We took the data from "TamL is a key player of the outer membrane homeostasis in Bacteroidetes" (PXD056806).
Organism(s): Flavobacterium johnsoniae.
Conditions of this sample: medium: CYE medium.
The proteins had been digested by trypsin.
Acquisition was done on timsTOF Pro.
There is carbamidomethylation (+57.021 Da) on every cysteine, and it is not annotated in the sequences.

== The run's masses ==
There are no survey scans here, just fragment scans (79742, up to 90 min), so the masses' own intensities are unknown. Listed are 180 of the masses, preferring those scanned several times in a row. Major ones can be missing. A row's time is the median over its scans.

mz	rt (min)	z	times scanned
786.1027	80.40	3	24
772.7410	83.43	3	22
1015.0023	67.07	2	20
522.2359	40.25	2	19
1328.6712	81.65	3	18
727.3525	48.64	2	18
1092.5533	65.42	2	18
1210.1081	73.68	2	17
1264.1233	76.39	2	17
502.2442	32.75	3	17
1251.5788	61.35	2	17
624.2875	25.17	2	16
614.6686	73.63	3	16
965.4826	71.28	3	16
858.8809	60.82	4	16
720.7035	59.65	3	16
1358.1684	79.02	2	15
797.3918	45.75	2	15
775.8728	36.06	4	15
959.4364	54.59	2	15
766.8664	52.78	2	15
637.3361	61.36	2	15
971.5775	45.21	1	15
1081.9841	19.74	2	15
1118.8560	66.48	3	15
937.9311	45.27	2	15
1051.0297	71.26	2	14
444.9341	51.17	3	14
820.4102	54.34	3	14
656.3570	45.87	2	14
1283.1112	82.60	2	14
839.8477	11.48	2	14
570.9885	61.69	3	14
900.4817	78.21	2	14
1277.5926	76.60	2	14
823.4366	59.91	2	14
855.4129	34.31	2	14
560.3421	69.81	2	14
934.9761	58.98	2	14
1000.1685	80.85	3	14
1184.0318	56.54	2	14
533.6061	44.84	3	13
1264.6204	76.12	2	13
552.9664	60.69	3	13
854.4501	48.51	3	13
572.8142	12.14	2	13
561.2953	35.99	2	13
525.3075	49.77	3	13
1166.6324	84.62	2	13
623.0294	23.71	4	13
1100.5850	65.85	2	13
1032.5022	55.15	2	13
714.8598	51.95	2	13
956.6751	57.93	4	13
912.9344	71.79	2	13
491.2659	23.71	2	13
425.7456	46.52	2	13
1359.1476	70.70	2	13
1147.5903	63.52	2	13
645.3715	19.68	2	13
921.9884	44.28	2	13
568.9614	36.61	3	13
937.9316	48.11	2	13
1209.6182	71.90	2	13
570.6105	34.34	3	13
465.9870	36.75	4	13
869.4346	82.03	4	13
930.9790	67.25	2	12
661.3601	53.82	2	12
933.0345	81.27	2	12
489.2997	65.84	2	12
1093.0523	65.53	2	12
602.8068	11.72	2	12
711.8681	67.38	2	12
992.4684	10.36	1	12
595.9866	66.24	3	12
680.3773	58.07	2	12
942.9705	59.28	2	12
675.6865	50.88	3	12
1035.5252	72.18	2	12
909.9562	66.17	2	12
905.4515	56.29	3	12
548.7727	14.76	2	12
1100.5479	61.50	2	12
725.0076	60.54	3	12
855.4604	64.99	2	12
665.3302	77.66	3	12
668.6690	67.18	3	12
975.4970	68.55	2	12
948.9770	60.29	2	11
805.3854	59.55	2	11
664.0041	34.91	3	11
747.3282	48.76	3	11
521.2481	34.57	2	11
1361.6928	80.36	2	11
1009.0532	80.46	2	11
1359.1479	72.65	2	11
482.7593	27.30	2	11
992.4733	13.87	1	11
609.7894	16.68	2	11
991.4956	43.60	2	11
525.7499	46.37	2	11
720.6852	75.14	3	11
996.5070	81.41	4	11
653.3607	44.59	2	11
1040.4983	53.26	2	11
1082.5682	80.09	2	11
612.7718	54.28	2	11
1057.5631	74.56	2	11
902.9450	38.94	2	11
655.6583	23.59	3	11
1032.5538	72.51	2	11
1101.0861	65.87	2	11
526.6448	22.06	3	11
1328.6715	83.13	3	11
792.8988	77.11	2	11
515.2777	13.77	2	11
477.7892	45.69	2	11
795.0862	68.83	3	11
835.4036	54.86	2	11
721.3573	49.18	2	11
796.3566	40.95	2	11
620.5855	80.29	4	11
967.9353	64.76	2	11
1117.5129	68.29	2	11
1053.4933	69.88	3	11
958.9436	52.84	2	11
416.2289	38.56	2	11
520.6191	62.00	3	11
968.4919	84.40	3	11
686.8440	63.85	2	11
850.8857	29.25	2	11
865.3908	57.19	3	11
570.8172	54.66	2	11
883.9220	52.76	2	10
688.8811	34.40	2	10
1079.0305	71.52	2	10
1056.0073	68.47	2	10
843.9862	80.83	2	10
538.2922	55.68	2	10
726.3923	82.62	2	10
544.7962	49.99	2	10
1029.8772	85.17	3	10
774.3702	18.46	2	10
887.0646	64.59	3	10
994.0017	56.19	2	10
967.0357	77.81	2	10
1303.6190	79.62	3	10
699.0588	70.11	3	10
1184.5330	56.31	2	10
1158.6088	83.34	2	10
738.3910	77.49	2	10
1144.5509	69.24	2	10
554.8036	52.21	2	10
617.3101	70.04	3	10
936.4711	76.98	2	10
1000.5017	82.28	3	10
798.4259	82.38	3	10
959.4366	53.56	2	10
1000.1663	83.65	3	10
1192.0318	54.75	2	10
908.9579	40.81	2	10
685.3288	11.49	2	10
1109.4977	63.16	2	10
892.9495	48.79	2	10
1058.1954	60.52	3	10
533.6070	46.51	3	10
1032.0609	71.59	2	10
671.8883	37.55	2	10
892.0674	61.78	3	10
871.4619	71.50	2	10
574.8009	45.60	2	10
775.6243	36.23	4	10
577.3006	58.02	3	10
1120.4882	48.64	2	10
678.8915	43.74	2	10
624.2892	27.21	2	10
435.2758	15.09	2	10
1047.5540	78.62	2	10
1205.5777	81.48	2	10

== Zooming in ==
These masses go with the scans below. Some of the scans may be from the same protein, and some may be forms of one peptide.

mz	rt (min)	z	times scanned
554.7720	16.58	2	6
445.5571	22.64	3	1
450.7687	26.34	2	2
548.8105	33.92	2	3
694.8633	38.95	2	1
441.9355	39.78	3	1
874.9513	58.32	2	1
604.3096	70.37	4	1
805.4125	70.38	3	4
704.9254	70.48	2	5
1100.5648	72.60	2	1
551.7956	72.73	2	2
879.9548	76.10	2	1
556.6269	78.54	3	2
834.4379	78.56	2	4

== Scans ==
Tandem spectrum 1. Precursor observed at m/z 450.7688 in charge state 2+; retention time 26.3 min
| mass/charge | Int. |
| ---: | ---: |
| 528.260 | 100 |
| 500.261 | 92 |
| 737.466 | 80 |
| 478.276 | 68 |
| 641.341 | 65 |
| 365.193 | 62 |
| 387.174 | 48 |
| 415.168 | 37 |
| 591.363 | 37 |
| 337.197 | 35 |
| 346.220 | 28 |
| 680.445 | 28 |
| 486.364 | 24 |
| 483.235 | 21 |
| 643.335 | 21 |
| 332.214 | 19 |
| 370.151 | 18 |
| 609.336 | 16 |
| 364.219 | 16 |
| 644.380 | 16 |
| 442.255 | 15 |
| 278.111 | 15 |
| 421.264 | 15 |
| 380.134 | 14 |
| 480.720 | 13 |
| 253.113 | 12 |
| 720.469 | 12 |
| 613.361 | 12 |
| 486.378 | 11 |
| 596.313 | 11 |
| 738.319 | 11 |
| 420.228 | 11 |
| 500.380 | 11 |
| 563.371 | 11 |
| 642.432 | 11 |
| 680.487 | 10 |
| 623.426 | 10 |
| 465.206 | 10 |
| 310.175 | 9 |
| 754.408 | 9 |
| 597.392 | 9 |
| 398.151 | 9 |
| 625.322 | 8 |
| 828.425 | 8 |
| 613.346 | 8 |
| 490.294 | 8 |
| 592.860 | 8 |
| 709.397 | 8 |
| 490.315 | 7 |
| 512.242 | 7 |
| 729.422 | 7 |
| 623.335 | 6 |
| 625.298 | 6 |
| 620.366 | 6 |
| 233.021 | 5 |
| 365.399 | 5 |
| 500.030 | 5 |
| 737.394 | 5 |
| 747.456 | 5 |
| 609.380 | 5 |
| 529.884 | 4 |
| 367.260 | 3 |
Peak identities:
486.364	y4
623.426	y5
680.445	y6
737.466	y7
278.111	b3
415.168	b4
528.260	b5
641.341	b6
332.214	y6-NH3 2+
623.335	b6-H2O
387.174	a4
500.261	a5
613.346	a6
442.255	precursor-NH3 2+
365.193	GGHL internal
Best match: YGGHLILK 0.99

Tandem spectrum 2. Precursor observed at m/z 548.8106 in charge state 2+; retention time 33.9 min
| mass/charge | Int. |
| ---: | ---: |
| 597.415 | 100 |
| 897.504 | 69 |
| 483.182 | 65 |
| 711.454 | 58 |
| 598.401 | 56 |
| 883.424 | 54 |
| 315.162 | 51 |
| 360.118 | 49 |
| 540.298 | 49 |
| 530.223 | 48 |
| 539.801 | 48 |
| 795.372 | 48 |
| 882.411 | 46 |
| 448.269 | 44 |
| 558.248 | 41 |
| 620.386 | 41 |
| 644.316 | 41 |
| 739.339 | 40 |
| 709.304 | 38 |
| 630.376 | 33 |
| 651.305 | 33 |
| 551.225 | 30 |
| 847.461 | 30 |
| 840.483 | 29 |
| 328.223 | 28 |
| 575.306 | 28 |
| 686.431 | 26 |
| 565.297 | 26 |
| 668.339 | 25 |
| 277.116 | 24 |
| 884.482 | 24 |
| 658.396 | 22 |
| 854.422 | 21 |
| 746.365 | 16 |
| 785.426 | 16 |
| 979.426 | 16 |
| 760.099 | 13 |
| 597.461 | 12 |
Peak identities:
597.415	y5
711.454	y6
840.483	y7
897.504	y8
483.182	b5-NH3
539.801	precursor-H2O 2+
540.298	precursor-NH3 2+
Best match: QAGENPVLIR 0.90

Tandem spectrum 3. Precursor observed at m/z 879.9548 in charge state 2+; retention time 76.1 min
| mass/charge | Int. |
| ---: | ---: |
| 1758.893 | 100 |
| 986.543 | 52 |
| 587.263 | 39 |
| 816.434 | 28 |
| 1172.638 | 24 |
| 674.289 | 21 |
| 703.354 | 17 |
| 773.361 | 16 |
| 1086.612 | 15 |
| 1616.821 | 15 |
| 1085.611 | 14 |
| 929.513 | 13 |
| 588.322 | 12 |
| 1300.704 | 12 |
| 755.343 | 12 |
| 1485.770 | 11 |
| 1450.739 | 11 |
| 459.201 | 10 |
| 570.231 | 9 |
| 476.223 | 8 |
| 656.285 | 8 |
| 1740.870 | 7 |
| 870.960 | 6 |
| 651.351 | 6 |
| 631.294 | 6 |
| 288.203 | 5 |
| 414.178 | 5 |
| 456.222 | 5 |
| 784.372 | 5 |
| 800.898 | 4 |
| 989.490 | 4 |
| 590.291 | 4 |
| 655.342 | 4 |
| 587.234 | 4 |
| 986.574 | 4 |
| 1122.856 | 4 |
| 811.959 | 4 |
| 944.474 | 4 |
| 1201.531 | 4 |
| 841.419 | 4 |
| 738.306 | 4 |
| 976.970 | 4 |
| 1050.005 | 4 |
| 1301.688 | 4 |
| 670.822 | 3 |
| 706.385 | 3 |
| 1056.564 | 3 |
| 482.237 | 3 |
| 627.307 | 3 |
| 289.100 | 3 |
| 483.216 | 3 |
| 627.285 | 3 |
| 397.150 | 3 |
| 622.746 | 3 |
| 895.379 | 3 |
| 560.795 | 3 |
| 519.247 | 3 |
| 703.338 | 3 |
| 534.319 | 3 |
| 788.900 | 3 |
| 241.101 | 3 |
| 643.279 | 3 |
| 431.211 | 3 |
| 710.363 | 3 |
Peak identities:
288.203	y2
588.322	y4
703.354	y5
816.434	y6
929.513	y7
986.543	y8
1085.611	y9
1172.638	y10
1300.704	y11
1485.770	y13
1616.821	y14
459.201	b5
587.263	b6
674.289	b7
773.361	b8
1056.564	b11
570.231	b6-NH3
656.285	b7-H2O
755.343	b8-H2O
870.960	precursor-H2O 2+
1758.893	precursor
1086.612	y9 13C
Best match: AAMGQQSVGIIDNWLR 0.50; else AAMGQQSVGIIDNWIR 0.50
Leucine and isoleucine cannot be told apart here.

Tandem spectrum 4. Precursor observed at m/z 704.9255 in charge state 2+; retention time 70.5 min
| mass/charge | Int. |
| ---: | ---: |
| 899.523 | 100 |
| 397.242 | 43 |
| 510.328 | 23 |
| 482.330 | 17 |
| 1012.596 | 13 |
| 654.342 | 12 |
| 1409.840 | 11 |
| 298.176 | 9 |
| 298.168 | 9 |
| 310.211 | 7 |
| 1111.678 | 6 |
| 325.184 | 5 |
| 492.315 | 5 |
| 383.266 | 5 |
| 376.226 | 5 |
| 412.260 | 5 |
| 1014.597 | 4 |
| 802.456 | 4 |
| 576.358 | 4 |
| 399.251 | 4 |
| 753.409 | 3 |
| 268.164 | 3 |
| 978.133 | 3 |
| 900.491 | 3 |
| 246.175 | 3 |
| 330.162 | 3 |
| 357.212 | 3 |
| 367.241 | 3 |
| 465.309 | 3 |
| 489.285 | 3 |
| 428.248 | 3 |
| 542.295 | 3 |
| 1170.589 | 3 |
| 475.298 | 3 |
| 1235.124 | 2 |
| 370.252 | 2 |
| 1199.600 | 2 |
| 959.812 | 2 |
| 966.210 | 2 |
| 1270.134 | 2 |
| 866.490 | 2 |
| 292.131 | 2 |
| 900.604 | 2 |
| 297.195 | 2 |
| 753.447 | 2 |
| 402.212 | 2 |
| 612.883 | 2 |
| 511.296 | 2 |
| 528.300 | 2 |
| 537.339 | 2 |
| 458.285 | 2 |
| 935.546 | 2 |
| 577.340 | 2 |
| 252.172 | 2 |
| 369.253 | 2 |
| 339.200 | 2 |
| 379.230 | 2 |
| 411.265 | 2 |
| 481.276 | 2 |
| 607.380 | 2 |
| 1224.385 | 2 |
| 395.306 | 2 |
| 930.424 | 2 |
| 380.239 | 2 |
Peak identities:
802.456	y8
899.523	y9
1012.596	y10
1111.678	y11
612.883	y12 2+
298.176	b3
397.242	b4
510.328	b5
607.380	b6
935.546	b10
357.212	y3-H2O
379.230	b4-H2O
492.315	b5-H2O
482.330	a5
310.211	PIV internal
325.184	PAGV internal
330.162	TVE internal
339.200	IPAG internal
Best match: SPIVIPAGVTVEVK 0.90

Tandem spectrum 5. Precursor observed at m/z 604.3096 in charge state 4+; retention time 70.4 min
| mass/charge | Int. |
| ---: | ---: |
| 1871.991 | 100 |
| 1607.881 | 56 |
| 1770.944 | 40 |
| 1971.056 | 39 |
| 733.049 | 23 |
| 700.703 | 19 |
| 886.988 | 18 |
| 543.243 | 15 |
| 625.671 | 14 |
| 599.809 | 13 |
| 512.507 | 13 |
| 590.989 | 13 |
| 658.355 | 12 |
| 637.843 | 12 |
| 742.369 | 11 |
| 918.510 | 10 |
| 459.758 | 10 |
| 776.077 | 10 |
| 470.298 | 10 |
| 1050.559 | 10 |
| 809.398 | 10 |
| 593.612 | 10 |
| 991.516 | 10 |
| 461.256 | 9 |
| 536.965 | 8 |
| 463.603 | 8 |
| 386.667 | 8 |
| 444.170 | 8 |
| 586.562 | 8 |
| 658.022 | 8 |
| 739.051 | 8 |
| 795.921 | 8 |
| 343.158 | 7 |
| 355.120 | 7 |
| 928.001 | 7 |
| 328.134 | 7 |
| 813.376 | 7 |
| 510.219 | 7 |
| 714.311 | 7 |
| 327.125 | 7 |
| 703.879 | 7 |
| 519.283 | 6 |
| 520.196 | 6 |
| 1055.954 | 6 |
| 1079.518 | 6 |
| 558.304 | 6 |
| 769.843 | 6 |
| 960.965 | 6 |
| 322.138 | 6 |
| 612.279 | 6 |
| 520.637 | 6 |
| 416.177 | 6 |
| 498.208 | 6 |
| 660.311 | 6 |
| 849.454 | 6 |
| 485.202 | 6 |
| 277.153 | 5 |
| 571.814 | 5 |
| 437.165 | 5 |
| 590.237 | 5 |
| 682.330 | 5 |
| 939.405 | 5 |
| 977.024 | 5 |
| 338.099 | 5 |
Peak identities:
918.510	y7
459.758	y7 2+
1607.881	y13
1770.944	y14
590.989	y14 3+
1871.991	y15
1971.056	y16
1050.559	y17 2+
700.703	y17 3+
444.170	b4
543.243	b5
795.921	y13-NH3 2+
928.001	y15-NH3 2+
977.024	y16-H2O 2+
416.177	a4
599.809	precursor-H2O 4+
277.153	YL internal
322.138	TYG internal
470.298	LDKI internal
485.202	TYGY internal
Best match: AENEVTYGYLDKIPFREELK 0.90

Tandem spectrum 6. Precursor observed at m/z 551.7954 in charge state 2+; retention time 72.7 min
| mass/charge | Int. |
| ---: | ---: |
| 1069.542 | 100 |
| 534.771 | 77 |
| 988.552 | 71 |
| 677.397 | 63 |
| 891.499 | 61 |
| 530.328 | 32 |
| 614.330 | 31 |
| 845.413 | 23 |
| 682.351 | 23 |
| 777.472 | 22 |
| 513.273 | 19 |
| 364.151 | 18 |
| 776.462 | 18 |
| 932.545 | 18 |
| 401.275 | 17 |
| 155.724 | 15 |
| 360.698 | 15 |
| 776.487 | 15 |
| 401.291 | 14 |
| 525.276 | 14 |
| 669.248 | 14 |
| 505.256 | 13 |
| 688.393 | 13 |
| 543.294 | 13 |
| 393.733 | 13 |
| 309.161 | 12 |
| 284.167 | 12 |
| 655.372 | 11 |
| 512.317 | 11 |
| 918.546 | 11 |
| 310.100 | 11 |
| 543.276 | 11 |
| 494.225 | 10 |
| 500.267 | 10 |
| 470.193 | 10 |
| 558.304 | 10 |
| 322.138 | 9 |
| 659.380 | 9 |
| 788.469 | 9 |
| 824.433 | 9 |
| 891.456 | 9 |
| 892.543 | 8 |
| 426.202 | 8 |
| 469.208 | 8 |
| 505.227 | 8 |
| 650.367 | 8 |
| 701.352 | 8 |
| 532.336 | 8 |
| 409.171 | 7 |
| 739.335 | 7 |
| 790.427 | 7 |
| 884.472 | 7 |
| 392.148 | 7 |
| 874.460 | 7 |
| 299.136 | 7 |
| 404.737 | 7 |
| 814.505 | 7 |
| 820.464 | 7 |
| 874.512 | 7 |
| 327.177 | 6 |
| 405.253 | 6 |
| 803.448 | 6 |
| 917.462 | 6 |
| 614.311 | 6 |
Peak identities:
401.291	y3
530.328	y4
677.397	y5
776.462	y6
891.499	y7
988.552	y8
426.202	b4
512.317	y4-H2O
659.380	y5-H2O
874.460	y7-NH3
310.100	b3-NH3
409.171	b4-NH3
299.136	a3
543.276	precursor-NH3 2+
701.352	PDVFEL internal
Best match: NPDVFELIR 0.99

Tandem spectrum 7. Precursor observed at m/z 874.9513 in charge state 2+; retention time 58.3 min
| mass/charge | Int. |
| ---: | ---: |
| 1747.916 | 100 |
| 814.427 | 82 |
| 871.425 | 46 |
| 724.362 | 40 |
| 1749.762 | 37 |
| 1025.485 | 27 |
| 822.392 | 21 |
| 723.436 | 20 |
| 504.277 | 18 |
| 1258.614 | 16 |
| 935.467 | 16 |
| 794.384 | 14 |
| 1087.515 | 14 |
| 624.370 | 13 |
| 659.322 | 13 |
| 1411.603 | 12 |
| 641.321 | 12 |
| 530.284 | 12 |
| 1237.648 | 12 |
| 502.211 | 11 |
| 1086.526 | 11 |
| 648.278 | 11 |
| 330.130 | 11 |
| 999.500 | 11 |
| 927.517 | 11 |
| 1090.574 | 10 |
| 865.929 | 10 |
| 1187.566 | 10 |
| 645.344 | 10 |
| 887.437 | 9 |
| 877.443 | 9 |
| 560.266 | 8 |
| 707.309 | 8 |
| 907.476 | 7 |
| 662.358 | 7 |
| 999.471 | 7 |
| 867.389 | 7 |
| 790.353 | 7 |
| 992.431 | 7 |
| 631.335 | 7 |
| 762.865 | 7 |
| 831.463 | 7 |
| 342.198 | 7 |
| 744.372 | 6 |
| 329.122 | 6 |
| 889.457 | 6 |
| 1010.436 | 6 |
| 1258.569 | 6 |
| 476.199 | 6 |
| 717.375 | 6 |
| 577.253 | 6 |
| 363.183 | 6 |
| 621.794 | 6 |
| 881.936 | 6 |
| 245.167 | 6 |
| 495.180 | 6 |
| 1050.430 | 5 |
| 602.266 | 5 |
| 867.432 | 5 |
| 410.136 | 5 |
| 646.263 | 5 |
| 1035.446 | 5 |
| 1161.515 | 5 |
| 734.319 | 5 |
Peak identities:
717.375	y7
814.427	y8
927.517	y9
1090.574	y10
342.198	b3
530.284	b5
659.322	b6
822.392	b7
935.467	b8
794.384	a7
907.476	a8
Best match: VLETSEYIPVGDTTPK 0.90

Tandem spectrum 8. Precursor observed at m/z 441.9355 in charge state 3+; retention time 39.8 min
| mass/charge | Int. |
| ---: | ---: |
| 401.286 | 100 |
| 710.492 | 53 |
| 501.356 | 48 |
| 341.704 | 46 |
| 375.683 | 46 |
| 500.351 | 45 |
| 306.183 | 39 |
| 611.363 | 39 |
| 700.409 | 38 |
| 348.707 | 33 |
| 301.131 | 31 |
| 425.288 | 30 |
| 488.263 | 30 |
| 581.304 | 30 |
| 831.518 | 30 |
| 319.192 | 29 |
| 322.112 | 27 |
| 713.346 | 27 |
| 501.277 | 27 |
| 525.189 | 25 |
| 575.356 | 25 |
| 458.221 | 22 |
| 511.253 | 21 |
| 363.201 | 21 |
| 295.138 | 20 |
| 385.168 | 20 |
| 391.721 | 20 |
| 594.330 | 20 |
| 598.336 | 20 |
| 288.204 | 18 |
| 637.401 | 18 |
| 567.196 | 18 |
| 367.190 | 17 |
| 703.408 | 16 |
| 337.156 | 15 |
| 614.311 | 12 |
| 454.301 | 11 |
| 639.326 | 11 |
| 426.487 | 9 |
Peak identities:
288.204	y2
401.286	y3
500.351	y4
710.492	y6
614.311	b5
Best match: NAHYKPIVLLR 0.90

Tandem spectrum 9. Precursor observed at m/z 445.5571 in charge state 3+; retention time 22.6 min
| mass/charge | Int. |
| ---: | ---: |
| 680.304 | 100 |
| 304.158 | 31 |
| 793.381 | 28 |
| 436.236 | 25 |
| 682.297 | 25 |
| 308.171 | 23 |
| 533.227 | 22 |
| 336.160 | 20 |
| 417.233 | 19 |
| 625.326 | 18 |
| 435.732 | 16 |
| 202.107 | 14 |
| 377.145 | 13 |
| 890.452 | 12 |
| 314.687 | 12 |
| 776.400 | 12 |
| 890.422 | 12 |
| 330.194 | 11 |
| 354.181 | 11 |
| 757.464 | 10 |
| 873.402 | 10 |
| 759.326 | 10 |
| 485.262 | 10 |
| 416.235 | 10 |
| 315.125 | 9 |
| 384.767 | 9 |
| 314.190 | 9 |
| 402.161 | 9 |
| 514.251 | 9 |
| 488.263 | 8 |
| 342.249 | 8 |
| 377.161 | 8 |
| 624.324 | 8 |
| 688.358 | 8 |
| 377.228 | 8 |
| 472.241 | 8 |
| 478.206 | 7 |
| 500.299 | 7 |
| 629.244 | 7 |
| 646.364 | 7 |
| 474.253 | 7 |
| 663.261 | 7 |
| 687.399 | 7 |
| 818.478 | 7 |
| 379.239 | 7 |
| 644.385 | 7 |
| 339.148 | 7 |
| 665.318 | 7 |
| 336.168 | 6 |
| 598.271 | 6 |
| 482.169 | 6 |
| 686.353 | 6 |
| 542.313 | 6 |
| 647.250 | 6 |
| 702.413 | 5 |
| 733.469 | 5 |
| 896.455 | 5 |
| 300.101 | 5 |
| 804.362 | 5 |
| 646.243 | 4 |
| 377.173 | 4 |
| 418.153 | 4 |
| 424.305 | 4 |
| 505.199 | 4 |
Peak identities:
304.158	y2
533.227	y4
680.304	y5
793.381	y6
890.422	y7
514.251	y8 2+
308.171	b3
402.161	y3-NH3
663.261	y5-NH3
873.402	y7-NH3
377.145	FND internal
Best match: HIGHPLFNDER 0.99

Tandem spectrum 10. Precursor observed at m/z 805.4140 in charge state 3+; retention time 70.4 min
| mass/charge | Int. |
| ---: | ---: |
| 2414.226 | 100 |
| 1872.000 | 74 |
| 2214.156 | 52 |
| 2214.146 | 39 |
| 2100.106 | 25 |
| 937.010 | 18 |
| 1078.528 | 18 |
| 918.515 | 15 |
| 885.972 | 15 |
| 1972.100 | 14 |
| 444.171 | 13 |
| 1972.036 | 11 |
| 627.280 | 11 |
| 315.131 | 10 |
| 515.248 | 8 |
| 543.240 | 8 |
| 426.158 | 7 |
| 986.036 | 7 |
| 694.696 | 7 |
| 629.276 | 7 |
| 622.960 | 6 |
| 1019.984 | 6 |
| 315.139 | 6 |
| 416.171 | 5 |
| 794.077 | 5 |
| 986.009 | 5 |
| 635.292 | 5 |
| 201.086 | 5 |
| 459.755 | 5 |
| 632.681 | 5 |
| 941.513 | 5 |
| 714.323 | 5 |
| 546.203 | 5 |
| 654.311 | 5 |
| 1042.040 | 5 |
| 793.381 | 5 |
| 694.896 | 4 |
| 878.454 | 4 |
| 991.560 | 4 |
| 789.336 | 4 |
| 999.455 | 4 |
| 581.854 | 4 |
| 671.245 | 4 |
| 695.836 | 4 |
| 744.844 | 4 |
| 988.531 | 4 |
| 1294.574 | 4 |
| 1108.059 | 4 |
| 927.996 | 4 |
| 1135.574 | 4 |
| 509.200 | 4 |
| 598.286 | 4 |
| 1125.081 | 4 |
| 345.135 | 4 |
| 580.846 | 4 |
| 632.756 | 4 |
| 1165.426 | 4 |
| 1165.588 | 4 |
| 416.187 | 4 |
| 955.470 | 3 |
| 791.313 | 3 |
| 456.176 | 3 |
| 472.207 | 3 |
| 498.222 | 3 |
Same neutral mass as scan 5, in a different charge state and at about the same time. Shared peaks include scan 5's b4, b5, y7, y7 2+ and y15.
Peak identities:
918.515	y7
459.755	y7 2+
885.972	y14 2+
1872.000	y15
986.036	y16 2+
2100.106	y17
2214.146	y18
201.086	b2
315.131	b3
444.171	b4
543.240	b5
927.996	y15-NH3 2+
1042.040	y17-NH3 2+
426.158	b4-H2O
789.336	b7-H2O
515.248	a5
2414.226	precursor
472.207	ENEV internal
Best match: AENEVTYGYLDKIPFREELK 0.90

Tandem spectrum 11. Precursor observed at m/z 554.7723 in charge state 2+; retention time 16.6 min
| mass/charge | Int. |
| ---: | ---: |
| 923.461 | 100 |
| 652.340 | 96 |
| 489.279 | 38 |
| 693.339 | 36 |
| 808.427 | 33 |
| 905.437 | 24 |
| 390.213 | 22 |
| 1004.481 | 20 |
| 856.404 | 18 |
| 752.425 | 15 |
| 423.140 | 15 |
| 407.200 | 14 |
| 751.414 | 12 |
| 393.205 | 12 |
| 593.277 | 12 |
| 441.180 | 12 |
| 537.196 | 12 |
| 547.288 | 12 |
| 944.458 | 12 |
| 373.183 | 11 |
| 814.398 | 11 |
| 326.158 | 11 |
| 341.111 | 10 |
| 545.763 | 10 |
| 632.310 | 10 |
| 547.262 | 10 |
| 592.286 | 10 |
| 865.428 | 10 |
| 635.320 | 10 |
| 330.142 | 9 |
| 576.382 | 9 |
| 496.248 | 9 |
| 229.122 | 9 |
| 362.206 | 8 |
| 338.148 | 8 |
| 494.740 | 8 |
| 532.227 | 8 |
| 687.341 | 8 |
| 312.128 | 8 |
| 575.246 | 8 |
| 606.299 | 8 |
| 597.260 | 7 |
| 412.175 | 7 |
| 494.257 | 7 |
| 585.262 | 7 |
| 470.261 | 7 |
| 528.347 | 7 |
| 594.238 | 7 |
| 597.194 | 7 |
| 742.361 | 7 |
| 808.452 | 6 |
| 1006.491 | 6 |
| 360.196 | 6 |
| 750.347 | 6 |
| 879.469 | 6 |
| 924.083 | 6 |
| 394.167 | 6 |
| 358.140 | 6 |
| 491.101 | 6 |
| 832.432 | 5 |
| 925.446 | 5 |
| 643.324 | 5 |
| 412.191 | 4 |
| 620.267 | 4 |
Peak identities: none
Best match: no reliable match

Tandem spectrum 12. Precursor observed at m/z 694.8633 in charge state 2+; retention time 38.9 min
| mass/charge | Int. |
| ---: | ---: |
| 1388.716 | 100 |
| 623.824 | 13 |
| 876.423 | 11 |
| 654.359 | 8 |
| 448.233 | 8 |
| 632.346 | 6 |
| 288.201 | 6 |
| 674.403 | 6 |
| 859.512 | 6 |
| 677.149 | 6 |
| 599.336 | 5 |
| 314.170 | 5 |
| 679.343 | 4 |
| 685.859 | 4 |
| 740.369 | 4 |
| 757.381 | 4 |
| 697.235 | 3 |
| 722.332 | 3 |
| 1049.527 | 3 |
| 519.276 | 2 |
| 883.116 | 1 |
Peak identities:
448.233	y3
519.276	y4
632.346	y5
876.423	y7
623.824	y10 2+
757.381	b7
685.859	precursor-H2O 2+
1388.716	precursor
314.170	ALE internal
Best match: AALEKDEIAWSR 0.90

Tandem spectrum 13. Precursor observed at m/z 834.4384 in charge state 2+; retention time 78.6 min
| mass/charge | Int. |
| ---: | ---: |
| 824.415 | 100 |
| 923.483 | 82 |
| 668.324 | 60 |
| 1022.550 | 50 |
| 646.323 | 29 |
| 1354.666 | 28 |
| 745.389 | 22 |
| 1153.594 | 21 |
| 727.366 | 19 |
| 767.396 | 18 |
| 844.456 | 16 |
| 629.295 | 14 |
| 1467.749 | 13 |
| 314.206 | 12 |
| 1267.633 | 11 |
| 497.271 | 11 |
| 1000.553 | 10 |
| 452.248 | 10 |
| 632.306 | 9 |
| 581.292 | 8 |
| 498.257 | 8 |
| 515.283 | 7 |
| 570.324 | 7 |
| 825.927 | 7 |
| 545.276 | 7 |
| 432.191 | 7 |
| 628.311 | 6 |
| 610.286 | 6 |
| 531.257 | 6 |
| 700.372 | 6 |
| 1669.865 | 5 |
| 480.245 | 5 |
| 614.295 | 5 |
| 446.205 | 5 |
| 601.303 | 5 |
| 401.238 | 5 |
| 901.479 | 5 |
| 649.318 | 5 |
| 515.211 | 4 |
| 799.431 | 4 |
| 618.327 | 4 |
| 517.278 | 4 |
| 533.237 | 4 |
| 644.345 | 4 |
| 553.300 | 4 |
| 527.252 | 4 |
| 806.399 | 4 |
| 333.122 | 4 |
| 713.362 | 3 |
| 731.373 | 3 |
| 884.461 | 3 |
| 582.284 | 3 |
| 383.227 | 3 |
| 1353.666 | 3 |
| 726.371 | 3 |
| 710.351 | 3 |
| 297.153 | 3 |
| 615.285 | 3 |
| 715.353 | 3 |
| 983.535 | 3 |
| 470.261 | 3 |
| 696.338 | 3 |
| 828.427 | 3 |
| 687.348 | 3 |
Peak identities:
452.248	y4
581.292	y5
668.324	y6
767.396	y7
824.415	y8
923.483	y9
1022.550	y10
1153.594	y11
1267.633	y12
1354.666	y13
1467.749	y14
314.206	b3
401.238	b4
515.283	b5
646.323	b6
745.389	b7
844.456	b8
901.479	b9
1000.553	b10
806.399	y8-H2O
383.227	b4-H2O
497.271	b5-H2O
498.257	b5-NH3
628.311	b6-H2O
629.295	b6-NH3
884.461	b9-NH3
618.327	a6
825.927	precursor-NH3 2+
333.122	SNM internal
432.191	SNMV internal
446.205	ISNM internal
Best match: SLISNMVVGVSEGFTK 0.99

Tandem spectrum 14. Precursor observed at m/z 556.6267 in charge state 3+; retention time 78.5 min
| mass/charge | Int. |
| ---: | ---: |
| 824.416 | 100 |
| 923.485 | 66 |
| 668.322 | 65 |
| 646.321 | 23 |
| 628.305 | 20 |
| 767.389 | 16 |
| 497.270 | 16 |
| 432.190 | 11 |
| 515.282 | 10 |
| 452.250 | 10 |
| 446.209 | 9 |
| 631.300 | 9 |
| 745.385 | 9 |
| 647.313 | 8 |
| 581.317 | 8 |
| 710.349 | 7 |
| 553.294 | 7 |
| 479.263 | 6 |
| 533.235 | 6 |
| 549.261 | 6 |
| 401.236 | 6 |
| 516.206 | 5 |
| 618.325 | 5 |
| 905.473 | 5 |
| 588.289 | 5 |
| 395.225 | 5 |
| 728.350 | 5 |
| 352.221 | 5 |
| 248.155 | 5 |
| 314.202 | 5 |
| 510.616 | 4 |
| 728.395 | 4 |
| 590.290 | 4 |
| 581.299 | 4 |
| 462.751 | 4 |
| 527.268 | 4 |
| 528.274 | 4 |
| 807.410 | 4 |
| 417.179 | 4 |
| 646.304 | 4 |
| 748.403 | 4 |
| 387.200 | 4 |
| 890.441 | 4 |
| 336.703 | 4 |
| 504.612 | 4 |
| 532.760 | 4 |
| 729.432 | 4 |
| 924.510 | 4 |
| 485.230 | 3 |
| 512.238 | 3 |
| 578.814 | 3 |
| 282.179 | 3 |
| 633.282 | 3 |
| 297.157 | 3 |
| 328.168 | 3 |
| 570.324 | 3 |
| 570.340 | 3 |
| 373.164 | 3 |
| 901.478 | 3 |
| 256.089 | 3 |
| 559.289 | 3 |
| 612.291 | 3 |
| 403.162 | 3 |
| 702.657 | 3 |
Same neutral mass as scan 13, in a different charge state and at about the same time. The peaks in common include scan 13's b7, b9, y4, y5, y6, y7, y8 and y9.
Peak identities:
395.225	y3
452.250	y4
581.299	y5
668.322	y6
767.389	y7
824.416	y8
923.485	y9
314.202	b3
401.236	b4
515.282	b5
646.321	b6
745.385	b7
901.478	b9
905.473	y9-H2O
497.270	b5-H2O
628.305	b6-H2O
728.350	b7-NH3
618.325	a6
432.190	SNMV internal
Best match: SLISNMVVGVSEGFTK 0.99

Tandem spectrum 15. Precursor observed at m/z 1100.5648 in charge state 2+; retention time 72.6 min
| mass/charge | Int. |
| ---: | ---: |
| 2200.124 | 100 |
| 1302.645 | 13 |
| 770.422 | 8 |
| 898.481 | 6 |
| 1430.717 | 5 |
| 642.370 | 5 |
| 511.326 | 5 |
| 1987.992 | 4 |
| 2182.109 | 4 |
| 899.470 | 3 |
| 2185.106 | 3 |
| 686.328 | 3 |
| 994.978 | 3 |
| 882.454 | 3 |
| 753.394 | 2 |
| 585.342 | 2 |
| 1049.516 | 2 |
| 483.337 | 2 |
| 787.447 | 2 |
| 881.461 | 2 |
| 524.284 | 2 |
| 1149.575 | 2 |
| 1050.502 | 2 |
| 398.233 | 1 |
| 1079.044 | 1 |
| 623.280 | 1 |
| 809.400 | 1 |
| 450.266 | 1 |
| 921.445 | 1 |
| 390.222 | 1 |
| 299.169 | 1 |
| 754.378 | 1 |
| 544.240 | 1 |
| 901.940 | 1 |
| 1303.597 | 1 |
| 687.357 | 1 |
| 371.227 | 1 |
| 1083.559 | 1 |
Peak identities:
524.284	y4
687.357	y5
921.445	y7
1049.516	y8
1302.645	y11
1430.717	y12
901.940	y15 2+
1987.992	y17
398.233	b4
511.326	b5
642.370	b6
770.422	b7
898.481	b8
753.394	b7-NH3
881.461	b8-NH3
2200.124	precursor
299.169	IGQ internal
Best match: VIGQIMQQPGVQYAYTTFR 0.99

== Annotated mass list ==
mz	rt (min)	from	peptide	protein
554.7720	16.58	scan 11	no label	-
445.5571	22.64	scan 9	HIGHPLFNDER	Pseudouridine synthase (A0A1M5M353)
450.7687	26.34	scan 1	YGGHLILK	Pseudouridine synthase (A0A1M5M353)
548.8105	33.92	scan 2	QAGENPVLIR	prolyl oligopeptidase (A0A1M5GZK3)
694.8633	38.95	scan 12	AALEKDEIAWSR	rsgA
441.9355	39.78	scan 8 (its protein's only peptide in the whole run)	NAHYKPIVLLR	Bestrophin (A5FCX6) (rests on one peptide)
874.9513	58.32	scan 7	VLETSEYIPVGDTTPK	Two component, sigma54 specific, transcriptional regulator, Fis family (A5FIG1)
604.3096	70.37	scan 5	AENEVTYGYLDKIPFREELK	prolyl oligopeptidase (A0A1M5GZK3)
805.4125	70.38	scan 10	AENEVTYGYLDKIPFREELK	prolyl oligopeptidase (A0A1M5GZK3)
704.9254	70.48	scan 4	SPIVIPAGVTVEVK	rplF
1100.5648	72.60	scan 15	VIGQIMQQPGVQYAYTTFR	Hydrophobe/amphiphile efflux-1 (HAE1) family protein (A0A1M5MZ37)
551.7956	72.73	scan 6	NPDVFELIR	argH
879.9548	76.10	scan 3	AAMGQQSVGIIDNWLR (I or L uncertain)	Carbonic anhydrase 2 (A0A1M5IZK7)
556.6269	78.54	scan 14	SLISNMVVGVSEGFTK	rplF
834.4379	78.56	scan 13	SLISNMVVGVSEGFTK	rplF

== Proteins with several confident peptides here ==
- Scans 1 and 9: 2 peptides of Pseudouridine synthase (SAMN05444388_10430, A0A1M5M353). These scans cover residues 260-278 of its 347 residues.
- Scans 2, 5 and 10: 2 peptides of prolyl oligopeptidase (SAMN05444388_101632, A0A1M5GZK3). These scans cover residues 60-79 and 652-661 of its 700 residues.
- Scans 4, 13 and 14: 2 peptides of Large ribosomal subunit protein uL6 (rplF, A5FN06). These scans cover residues 7-20 and 69-84 of its 180 residues.